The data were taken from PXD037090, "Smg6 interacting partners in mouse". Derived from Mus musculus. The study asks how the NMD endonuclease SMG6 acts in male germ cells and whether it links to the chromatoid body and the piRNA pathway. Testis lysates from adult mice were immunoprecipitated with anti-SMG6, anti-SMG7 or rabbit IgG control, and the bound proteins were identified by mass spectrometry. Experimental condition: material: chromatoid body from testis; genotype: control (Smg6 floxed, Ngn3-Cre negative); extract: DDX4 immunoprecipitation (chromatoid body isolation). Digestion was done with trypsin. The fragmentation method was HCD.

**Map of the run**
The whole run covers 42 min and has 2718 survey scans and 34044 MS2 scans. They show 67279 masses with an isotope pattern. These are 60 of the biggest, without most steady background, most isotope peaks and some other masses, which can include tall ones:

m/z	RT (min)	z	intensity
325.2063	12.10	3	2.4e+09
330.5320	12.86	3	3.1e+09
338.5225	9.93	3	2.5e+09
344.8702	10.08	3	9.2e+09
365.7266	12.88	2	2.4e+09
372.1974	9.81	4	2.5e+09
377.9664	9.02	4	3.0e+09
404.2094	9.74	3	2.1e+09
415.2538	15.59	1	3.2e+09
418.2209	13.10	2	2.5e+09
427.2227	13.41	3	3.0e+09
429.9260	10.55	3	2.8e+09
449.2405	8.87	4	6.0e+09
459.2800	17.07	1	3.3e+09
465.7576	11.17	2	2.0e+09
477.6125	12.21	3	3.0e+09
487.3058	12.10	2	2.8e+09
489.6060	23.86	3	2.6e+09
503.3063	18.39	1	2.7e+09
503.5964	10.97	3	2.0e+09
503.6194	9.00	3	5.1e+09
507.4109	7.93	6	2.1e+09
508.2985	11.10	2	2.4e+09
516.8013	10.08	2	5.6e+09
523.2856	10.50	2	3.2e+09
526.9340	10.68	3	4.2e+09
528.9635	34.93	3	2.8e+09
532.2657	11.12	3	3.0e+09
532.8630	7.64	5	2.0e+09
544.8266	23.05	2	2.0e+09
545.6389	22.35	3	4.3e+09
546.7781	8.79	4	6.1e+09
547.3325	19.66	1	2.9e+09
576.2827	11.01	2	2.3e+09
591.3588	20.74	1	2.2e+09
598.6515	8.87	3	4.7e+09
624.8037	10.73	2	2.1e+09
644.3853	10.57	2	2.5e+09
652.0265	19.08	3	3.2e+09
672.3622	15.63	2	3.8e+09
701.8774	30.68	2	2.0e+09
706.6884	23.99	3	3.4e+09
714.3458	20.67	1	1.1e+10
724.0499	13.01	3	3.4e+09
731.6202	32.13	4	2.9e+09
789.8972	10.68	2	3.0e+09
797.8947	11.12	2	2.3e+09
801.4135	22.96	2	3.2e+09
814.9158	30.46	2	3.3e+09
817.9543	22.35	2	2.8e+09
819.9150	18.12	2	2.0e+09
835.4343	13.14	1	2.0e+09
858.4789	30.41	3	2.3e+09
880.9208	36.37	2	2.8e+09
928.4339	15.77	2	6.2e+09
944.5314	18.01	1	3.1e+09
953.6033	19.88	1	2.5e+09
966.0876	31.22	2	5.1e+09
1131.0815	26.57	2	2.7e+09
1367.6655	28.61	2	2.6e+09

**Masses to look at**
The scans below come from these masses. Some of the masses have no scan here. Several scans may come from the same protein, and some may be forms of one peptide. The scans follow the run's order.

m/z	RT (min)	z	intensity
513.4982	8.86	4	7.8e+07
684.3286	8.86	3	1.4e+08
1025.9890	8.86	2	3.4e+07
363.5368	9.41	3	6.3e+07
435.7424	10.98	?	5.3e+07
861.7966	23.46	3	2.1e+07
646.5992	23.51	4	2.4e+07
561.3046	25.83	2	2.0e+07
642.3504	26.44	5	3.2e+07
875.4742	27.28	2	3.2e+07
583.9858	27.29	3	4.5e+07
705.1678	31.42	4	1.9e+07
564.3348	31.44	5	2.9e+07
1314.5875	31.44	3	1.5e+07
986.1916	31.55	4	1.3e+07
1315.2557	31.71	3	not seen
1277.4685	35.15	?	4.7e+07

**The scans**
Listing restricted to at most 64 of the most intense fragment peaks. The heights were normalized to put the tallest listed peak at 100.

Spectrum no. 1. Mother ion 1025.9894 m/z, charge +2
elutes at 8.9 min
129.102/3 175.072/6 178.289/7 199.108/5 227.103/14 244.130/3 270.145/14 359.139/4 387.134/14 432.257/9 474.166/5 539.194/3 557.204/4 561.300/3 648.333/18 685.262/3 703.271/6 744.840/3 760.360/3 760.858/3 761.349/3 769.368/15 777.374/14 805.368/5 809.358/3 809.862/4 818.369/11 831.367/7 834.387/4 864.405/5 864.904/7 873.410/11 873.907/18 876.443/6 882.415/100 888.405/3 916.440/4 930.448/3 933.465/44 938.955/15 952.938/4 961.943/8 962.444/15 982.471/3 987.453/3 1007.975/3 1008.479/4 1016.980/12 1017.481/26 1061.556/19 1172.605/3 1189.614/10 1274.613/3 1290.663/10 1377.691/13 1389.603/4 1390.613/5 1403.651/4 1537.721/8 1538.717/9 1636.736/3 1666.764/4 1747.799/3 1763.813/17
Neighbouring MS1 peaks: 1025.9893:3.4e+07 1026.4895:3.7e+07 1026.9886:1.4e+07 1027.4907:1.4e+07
Proposed peptide: SSLPEC(cam)STQKGVESEREK (99%)
Protein: Apoptotic chromatin condensation inducer in the nucleus (Acin1, Q9JIX8)
Assigned peaks: 129.102: y1-H2O, 175.072: b2, 199.108: int PE-CO, 227.103: int PE, 270.145: b3-H2O, 387.134: int PEC(cam), 432.257: y3, 474.166: int PEC(cam)S, 561.300: y4, 648.333: y5, 703.271: int PEC(cam)STQ, 760.858: y13-NH3(2+), 769.368: y13(2+), 777.374: y6, 873.410: y15-H2O(2+), 873.907: y15-NH3(2+), 876.443: y7, 882.415: y15(2+), 888.405: b16(2+), 916.440: y8-NH3, 930.448: y16-NH3(2+), 933.465: y8, 938.955: y16(2+), 952.938: b17(2+), 982.471: y17(2+), 1016.980: precursor-H2O(2+), 1017.481: precursor-NH3(2+), 1061.556: y9, 1172.605: y10-NH3, 1189.614: y10, 1274.613: b12, 1290.663: y11, 1377.691: y12, 1403.651: b13, 1537.721: y13, 1538.717: y13 13C, 1666.764: y14, 1763.813: y15

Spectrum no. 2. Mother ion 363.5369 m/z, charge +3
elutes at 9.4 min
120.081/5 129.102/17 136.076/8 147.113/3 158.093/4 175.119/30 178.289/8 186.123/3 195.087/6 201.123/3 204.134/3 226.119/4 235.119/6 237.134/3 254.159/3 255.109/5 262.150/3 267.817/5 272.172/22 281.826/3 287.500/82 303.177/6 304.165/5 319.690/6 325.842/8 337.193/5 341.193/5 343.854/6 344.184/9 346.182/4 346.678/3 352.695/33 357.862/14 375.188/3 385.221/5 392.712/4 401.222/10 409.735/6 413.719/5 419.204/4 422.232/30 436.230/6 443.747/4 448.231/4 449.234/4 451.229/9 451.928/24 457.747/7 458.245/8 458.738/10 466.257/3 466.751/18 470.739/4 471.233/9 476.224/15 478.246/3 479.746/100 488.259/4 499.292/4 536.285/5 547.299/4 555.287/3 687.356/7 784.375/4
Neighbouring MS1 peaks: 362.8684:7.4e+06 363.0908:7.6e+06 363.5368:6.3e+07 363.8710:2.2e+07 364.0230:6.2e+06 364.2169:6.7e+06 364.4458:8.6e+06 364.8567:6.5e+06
Proposed peptide: LDRPRFER (99%)
Protein: cAMP-dependent protein kinase type I-alpha regulatory subunit (Prkar1a, Q9DBC7) (or a close relative)
Assigned peaks: 120.081: Imm-F, 158.093: y1-NH3, 175.119: y1, 201.123: a2, 226.119: y3(2+), 254.159: int RP, 287.500: y6(3+), 304.165: y2, 319.690: b5(2+), 325.842: y7(3+), 344.184: y5-NH3(2+), 352.695: y5(2+), 357.862: precursor-NH3(3+), 385.221: b3, 422.232: y6-NH3(2+), 449.234: b7-NH3(2+), 451.229: y3, 457.747: b7(2+), 479.746: y7-NH3(2+), 488.259: y7(2+), 687.356: y5-NH3

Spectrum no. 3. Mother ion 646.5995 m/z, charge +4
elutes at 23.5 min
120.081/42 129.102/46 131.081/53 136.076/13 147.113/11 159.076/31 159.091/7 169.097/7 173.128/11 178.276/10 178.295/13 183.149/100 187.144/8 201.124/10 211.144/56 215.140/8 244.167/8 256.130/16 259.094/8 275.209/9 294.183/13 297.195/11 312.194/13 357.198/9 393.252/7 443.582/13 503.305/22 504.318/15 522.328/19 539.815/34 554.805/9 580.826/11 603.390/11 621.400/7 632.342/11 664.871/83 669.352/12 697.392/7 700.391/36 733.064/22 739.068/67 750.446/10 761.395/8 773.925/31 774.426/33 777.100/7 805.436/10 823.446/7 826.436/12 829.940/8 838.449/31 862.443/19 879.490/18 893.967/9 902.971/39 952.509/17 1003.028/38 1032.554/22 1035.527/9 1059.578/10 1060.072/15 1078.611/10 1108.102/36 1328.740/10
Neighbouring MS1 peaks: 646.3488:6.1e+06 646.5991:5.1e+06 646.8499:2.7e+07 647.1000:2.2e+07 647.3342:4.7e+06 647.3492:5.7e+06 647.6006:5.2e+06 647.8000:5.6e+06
Proposed peptide: SAPLPLTVEEFAPAKGITEEPMKK (99%)
Protein: Apoptotic chromatin condensation inducer in the nucleus (Acin1, Q9JIX8)
Assigned peaks: 120.081: Imm-F, 129.102: y1-H2O, 131.081: a2, 147.113: y1, 159.076: b2, 169.097: int AP, 173.128: int TV-CO, 183.149: int PL-CO, 187.144: int LT-CO, 201.124: int TV, 211.144: int PL, 215.140: int LT, 256.130: b3, 259.094: int EE, 275.209: y2, 294.183: int PLT-H2O, 297.195: int PAK, 312.194: int PLT, 357.198: int PMK, 443.582: y12(3+), 503.305: y4, 580.826: y10(2+), 621.400: int PLPLTV, 632.342: y5, 664.871: y12(2+), 669.352: int PLTVEE, 700.391: y13(2+), 739.068: y20(3+), 761.395: y6, 773.925: y14(2+), 774.426: y14(2+) 13C, 829.940: y15-NH3(2+), 838.449: y15(2+), 862.443: y7, 893.967: y16-H2O(2+), 902.971: y16(2+), 952.509: y17(2+), 1003.028: y18(2+), 1032.554: y9, 1059.578: y19(2+), 1060.072: y19(2+) 13C, 1108.102: y20(2+), 1328.740: y12

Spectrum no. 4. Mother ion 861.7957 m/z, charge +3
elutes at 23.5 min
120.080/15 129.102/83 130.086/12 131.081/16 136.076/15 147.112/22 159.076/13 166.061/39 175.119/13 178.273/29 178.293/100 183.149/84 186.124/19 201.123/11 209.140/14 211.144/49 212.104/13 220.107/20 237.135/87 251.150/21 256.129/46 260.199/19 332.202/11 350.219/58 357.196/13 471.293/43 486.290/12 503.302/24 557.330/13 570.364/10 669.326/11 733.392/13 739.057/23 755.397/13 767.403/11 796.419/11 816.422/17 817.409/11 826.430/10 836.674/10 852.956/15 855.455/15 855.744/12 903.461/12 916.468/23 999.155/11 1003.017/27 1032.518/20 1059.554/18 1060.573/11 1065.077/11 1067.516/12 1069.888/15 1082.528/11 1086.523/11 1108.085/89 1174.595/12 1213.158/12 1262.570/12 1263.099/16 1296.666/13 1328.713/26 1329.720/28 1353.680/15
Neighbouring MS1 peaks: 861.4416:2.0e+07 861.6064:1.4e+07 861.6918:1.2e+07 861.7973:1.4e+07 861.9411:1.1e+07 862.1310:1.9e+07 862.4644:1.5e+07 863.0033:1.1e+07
Same neutral mass as scan 3, in a different charge state and at about the same time. The peaks in common include that scan's b2, b3, y1, y4, y12, y18(2+) and y20(2+).
Proposed peptide: SAPLPLTVEEFAPAKGITEEPMKK (90%)
Protein: Apoptotic chromatin condensation inducer in the nucleus (Acin1, Q9JIX8)
Assigned peaks: 120.080: Imm-F, 129.102: y1-H2O, 130.086: y1-NH3, 131.081: a2, 147.112: y1, 159.076: b2, 256.129: b3, 357.196: int PMK, 503.302: y4, 796.419: b16-NH3(2+), 852.956: b17-NH3(2+), 1003.017: y18(2+), 1032.518: b20-NH3(2+), 1059.554: y19(2+), 1108.085: y20(2+), 1213.158: y22(2+), 1328.713: y12, 1329.720: y12 13C

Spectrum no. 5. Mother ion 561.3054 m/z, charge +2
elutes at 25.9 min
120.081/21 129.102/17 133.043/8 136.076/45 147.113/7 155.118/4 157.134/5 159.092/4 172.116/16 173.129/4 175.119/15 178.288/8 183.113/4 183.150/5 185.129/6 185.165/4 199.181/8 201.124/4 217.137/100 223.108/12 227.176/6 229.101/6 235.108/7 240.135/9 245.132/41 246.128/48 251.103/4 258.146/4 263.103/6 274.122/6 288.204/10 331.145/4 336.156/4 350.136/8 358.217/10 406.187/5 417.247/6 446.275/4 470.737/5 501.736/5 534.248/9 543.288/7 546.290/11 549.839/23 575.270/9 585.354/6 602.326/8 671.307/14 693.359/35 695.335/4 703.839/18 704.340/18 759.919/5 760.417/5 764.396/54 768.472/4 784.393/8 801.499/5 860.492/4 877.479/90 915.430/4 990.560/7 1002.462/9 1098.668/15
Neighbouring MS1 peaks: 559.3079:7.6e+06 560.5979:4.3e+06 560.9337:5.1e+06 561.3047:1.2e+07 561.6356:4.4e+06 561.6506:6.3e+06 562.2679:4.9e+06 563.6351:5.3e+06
Proposed peptide: MILAFEELR (99%)
Protein: Synaptonemal complex protein 1 (Sycp1, Q62209)
Assigned peaks: 120.081: Imm-F, 157.134: int LA-CO, 175.119: y1, 185.129: int LA, 199.181: int IL-CO, 217.137: a2, 227.176: int IL, 245.132: b2, 288.204: y2, 358.217: b3, 417.247: y3, 546.290: y4, 693.359: y5, 764.396: y6, 877.479: y7, 990.560: y8
Another precursor seems to contribute: C(cam)LGSLFSMLHQAC(cam)R, charge 3, m/z 560.60; its peaks: 274.122: b2, 331.145: b3, 406.187: y3, 534.248: y4, 671.307: y5, 784.393: y6, 915.430: y7, 1002.462: y8

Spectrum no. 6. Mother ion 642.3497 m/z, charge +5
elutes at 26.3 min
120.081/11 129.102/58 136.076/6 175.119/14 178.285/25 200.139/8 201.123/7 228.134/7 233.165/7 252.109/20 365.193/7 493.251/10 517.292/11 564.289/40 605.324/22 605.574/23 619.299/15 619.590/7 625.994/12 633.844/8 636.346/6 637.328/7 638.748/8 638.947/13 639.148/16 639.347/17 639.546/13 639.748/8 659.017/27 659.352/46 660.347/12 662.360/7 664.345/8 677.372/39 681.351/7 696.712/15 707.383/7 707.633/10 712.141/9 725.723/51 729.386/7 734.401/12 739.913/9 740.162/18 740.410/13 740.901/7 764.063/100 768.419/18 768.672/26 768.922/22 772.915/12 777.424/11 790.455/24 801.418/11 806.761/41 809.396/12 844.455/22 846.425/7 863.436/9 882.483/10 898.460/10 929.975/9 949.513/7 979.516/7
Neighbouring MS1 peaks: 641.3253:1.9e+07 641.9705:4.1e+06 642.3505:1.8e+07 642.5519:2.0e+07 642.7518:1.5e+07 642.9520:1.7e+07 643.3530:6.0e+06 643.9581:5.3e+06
Proposed peptide: HNIQALLKDSIVQLC(cam)TTRPERPMAFLR (99%)
Protein: cAMP-dependent protein kinase type I-alpha regulatory subunit (Prkar1a, Q9DBC7)
Assigned peaks: 120.081: Imm-F, 175.119: y1, 200.139: int NI-CO, 201.123: int SI, 228.134: int NI, 252.109: b2, 365.193: b3, 493.251: b4, 517.292: b9(2+), 564.289: b5, 625.994: y15(3+), 638.748: precursor-H2O(5+), 638.947: precursor-NH3(5+), 639.148: precursor-NH3(5+) 13C, 639.347: precursor-NH3(5+) 13C2, 639.546: precursor-NH3(5+) 13C3, 659.017: y16(3+), 659.352: y16(3+) 13C, 660.347: b6-NH3, 677.372: b6, 696.712: y17(3+), 725.723: y18(3+), 729.386: y12-NH3(2+), 734.401: y6, 764.063: y19(3+), 790.455: b7, 806.761: y20(3+), 809.396: y13-NH3(2+), 844.455: y21(3+), 929.975: y15-NH3(2+), 979.516: y16-NH3(2+)

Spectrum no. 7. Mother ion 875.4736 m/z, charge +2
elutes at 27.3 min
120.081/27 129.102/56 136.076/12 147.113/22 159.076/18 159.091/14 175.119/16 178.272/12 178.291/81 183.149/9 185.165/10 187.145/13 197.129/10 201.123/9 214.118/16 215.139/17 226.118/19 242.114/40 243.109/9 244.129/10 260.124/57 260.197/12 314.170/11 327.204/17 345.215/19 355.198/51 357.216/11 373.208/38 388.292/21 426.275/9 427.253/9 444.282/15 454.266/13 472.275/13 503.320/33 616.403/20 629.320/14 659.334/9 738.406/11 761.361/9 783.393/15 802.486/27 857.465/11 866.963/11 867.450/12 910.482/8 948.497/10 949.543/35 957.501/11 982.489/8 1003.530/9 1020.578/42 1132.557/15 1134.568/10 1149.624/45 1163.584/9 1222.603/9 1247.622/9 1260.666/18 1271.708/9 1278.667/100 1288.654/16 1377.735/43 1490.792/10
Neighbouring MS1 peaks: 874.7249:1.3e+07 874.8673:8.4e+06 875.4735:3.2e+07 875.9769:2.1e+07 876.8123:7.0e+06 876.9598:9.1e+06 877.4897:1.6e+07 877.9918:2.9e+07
Proposed peptide: TGTLVEEAFWIDKIK (99%)
Protein: Apoptotic chromatin condensation inducer in the nucleus (Acin1, Q9JIX8)
Assigned peaks: 120.081: Imm-F, 129.102: y1-H2O, 147.113: y1, 159.076: b2, 159.091: Imm-W, 187.145: int TL-CO, 197.129: int TL-H2O, 215.139: int TL, 242.114: b3-H2O, 244.129: int DK, 260.124: b3, 260.197: y2, 345.215: a4, 355.198: b4-H2O, 373.208: b4, 388.292: y3, 444.282: a5, 454.266: b5-H2O, 472.275: b5, 503.320: y4, 616.403: y5, 783.393: b8-H2O, 802.486: y6, 866.963: precursor-NH3(2+), 949.543: y7, 1020.578: y8, 1134.568: b10, 1149.624: y9, 1247.622: b11, 1260.666: y10-H2O, 1278.667: y10, 1377.735: y11

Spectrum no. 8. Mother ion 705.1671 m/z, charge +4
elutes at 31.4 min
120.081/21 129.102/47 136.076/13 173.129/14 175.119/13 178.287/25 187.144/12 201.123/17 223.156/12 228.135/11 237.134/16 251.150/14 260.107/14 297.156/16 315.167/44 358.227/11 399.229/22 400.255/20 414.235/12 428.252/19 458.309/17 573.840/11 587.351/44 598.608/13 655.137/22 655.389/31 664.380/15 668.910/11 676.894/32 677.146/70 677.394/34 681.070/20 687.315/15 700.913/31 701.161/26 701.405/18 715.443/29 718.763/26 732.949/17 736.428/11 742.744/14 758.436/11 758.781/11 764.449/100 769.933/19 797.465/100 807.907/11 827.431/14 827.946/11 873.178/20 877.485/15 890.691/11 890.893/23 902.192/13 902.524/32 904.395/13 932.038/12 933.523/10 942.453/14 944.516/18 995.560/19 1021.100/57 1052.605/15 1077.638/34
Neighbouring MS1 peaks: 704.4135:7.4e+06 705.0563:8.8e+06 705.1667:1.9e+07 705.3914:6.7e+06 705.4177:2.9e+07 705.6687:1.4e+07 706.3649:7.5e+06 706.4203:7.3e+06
Proposed peptide: ISNIVHISNLVRPFTLGQLKELLGR (99%)
Protein: Apoptotic chromatin condensation inducer in the nucleus (Acin1, Q9JIX8)
Assigned peaks: 120.081: Imm-F, 173.129: a2, 175.119: y1, 201.123: b2, 223.156: int HI-CO, 228.135: int NI, 237.134: int VH, 251.150: int HI, 297.156: b3-H2O, 315.167: b3, 358.227: y6(2+), 400.255: a4, 414.235: int SNIV, 428.252: b4, 458.309: y4, 587.351: y5, 655.137: y23(4+), 655.389: y23(4+) 13C, 664.380: b6, 676.894: y24(4+), 677.146: y24(4+) 13C, 677.394: y24(4+) 13C2, 681.070: y18(3+), 700.913: precursor-NH3(4+), 701.161: precursor-NH3(4+) 13C, 701.405: precursor-NH3(4+) 13C2, 715.443: y6, 718.763: y19(3+), 736.428: y13(2+), 764.449: y20(3+), 797.465: y21(3+), 873.178: y23(3+), 902.192: y24(3+), 902.524: y24(3+) 13C, 995.560: b18(2+), 1021.100: y18(2+), 1077.638: y19(2+)

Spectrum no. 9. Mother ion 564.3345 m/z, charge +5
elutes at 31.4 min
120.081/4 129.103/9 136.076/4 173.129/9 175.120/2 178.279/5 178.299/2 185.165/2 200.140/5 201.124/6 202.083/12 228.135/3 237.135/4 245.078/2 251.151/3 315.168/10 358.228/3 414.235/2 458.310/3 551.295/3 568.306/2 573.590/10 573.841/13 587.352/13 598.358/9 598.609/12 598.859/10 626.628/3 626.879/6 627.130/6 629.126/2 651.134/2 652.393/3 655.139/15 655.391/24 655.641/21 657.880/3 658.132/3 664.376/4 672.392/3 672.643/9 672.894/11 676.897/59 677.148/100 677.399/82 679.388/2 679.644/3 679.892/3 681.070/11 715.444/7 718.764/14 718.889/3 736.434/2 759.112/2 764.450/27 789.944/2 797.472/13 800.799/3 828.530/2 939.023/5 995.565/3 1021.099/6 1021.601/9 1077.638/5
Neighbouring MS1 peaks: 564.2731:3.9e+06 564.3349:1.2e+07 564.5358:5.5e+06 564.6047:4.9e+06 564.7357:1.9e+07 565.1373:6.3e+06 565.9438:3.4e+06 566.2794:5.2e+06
Same neutral mass as scan 8, in a different charge state and at about the same time. The peaks in common include that scan's y6(2+), y13(2+), y18(2+), y18(3+), y19(2+), y19(3+), y20(3+) and y21(3+).
Proposed peptide: ISNIVHISNLVRPFTLGQLKELLGR (99%)
Protein: Apoptotic chromatin condensation inducer in the nucleus (Acin1, Q9JIX8)
Assigned peaks: 120.081: Imm-F, 173.129: a2, 175.120: y1, 201.124: b2, 315.168: b3, 358.228: y6(2+), 414.235: int SNIV, 458.310: y4, 587.352: y5, 664.376: b6, 679.388: y12-NH3(2+), 679.892: y12-NH3(2+) 13C, 681.070: y18(3+), 715.444: y6, 718.764: y19(3+), 736.434: y13(2+), 764.450: y20(3+), 797.472: y21(3+), 828.530: y7, 995.565: b18(2+), 1021.099: y18(2+), 1021.601: y18(2+) 13C, 1077.638: y19(2+)

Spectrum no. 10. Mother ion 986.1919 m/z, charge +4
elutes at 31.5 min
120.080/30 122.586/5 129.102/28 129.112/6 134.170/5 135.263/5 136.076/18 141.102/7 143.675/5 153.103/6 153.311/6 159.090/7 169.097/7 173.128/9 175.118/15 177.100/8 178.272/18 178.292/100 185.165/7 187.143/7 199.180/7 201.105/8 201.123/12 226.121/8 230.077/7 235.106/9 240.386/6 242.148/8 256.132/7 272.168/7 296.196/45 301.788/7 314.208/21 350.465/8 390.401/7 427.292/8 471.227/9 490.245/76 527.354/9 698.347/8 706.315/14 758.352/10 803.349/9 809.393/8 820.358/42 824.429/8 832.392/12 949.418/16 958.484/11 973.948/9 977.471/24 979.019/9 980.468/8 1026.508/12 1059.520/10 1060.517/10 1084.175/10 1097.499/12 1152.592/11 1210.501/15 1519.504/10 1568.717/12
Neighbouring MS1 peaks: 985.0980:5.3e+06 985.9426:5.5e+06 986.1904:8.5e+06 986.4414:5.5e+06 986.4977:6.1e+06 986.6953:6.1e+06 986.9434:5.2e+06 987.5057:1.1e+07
Proposed peptide: LSILPMLEQVANSGSC(cam)HYQEGVNDSDFENSEPMSR picked at isotope +1 (60%)
Protein: Synaptonemal complex protein 1 (Sycp1, Q62209), if the peptide is right
Assigned peaks: 120.080: Imm-F, 136.076: Imm-Y, 173.128: a2, 175.118: y1, 201.123: b2, 296.196: b3-H2O, 314.208: b3, 427.292: b4, 471.227: int PMLE, 490.245: y4, 706.315: y6, 803.349: y7-NH3, 820.358: y7, 949.418: y8

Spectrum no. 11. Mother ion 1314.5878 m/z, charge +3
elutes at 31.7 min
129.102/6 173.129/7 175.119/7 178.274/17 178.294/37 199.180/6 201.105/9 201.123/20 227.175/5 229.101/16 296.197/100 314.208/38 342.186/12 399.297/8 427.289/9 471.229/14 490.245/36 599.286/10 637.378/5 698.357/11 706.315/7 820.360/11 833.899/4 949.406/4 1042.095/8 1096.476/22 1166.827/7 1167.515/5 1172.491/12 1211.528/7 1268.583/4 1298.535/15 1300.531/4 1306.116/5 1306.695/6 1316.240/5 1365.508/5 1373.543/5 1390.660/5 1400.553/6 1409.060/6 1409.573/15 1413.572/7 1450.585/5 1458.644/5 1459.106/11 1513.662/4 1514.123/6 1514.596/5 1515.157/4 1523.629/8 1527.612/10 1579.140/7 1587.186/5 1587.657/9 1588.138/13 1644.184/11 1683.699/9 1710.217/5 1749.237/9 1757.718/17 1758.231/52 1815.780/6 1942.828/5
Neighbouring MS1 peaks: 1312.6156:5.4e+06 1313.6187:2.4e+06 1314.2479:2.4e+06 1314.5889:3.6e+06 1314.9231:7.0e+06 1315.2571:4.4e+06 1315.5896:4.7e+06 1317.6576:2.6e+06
Proposed peptide: LSILPMLEQVANSGSC(cam)HYQEGVNDSDFENSEPMSR picked at isotope +1 (65%) / LSILPMLEQ(deam)VANSGSC(cam)HYQEGVNDSDFENSEPMSR (15%) / LSILPMLEQVAN(deam)SGSC(cam)HYQEGVNDSDFENSEPMSR (5%)
A deamidated peptide is hard to tell from a heavier isotope of the unmodified one.
Protein: Synaptonemal complex protein 1 (Sycp1, Q62209)
Assigned peaks (best match): 173.129: a2, 175.119: y1, 199.180: int IL-CO, 201.105: int PM-CO, 201.123: b2, 227.175: int IL, 229.101: int PM, 296.197: b3-H2O, 314.208: b3, 342.186: int LPM, 399.297: a4, 427.289: b4, 471.229: int PMLE, 490.245: y4, 599.286: int PMLEQ, 637.378: b6-H2O, 698.357: int PMLEQV, 706.315: y6, 820.360: y7, 949.406: y8, 1096.476: y9, 1298.535: y11, 1373.543: y24(2+), 1400.553: y25-NH3(2+), 1409.060: y25(2+), 1409.573: y25(2+) 13C, 1413.572: y12, 1514.123: y27-NH3(2+), 1527.612: y13, 1683.699: y15, 1749.237: y31-NH3(2+), 1757.718: y31(2+), 1758.231: y31(2+) 13C

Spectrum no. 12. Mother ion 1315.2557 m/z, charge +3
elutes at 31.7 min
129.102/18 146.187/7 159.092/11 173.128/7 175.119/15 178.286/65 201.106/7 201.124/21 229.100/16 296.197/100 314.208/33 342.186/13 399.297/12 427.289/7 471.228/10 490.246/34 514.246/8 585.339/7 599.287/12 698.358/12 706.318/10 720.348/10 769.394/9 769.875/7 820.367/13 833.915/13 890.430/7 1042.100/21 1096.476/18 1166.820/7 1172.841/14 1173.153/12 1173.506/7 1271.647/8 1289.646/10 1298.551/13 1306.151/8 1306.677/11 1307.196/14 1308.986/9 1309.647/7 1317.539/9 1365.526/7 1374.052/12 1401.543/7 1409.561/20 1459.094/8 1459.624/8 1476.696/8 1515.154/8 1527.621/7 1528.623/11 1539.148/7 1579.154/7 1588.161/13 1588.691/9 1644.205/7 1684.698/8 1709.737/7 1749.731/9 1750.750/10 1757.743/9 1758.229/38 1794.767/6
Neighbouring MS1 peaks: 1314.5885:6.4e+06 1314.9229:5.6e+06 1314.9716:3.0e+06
Proposed peptide: LSILPMLEQVAN(deam)SGSC(cam)HYQEGVNDSDFENSEPMSR picked at isotope +2 (40%) / LSILPMLEQVANSGSC(cam)HYQEGVN(deam)DSDFENSEPMSR picked at isotope +2 (35%) / LSILPMLEQVANSGSC(cam)HYQ(deam)EGVNDSDFENSEPMSR picked at isotope +2 (15%)
Protein: Synaptonemal complex protein 1 (Sycp1, Q62209)
Assigned peaks (best match): 173.128: a2, 175.119: y1, 201.106: int PM-CO, 201.124: b2, 229.100: int PM, 296.197: b3-H2O, 314.208: b3, 342.186: int LPM, 399.297: a4, 427.289: b4, 471.228: int PMLE, 490.246: y4, 599.287: int PMLEQ, 698.358: int PMLEQV, 706.318: y6, 820.367: y7, 1096.476: y9, 1298.551: y11, 1365.526: y24-NH3(2+), 1374.052: y24(2+), 1409.561: y25(2+), 1459.094: y26(2+), 1527.621: y13, 1528.623: y13 13C, 1579.154: y28-NH3(2+), 1644.205: y29(2+), 1749.731: y31-NH3(2+), 1758.229: y31(2+)

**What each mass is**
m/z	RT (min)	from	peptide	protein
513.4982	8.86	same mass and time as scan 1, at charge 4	SSLPEC(cam)STQKGVESEREK	Acin1
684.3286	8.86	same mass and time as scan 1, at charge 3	SSLPEC(cam)STQKGVESEREK	Acin1
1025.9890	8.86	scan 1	SSLPEC(cam)STQKGVESEREK	Acin1
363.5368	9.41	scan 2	LDRPRFER	Prkar1a (or a close relative)
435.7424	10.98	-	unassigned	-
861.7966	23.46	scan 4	SAPLPLTVEEFAPAKGITEEPMKK	Acin1
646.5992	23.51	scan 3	SAPLPLTVEEFAPAKGITEEPMKK	Acin1
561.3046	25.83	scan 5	MILAFEELR	Sycp1
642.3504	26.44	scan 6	HNIQALLKDSIVQLC(cam)TTRPERPMAFLR	Prkar1a
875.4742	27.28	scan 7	TGTLVEEAFWIDKIK	Acin1
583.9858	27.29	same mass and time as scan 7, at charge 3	TGTLVEEAFWIDKIK	Acin1
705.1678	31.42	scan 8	ISNIVHISNLVRPFTLGQLKELLGR	Acin1
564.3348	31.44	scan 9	ISNIVHISNLVRPFTLGQLKELLGR	Acin1
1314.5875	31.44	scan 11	LSILPMLEQVANSGSC(cam)HYQEGVNDSDFENSEPMSR picked at isotope +1 (uncertain)	Sycp1
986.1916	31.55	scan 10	LSILPMLEQVANSGSC(cam)HYQEGVNDSDFENSEPMSR picked at isotope +1 (uncertain)	Sycp1, if the peptide is right
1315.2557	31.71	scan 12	LSILPMLEQVAN(deam)SGSC(cam)HYQEGVNDSDFENSEPMSR picked at isotope +2 (uncertain)	Sycp1
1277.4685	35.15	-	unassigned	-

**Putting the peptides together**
- Scans 1, 3, 4, 7, 8 and 9: 4 peptides of Apoptotic chromatin condensation inducer in the nucleus (Acin1, Q9JIX8). These scans cover residues 508-549 and 1009-1048 of its 1338 residues.
- Scans 2 and 6: 2 peptides of cAMP-dependent protein kinase type I-alpha regulatory subunit (Prkar1a, Q9DBC7). These scans cover residues 25-51 and 350-357 of its 381 residues. 1 of the peptides could also come from a close relative.
- Scans 5, 11 and 12: 2 peptides of Synaptonemal complex protein 1 (Sycp1, Q62209). These scans cover residues 67-101 and 218-226 of its 993 residues. Scan 10 may belong here too.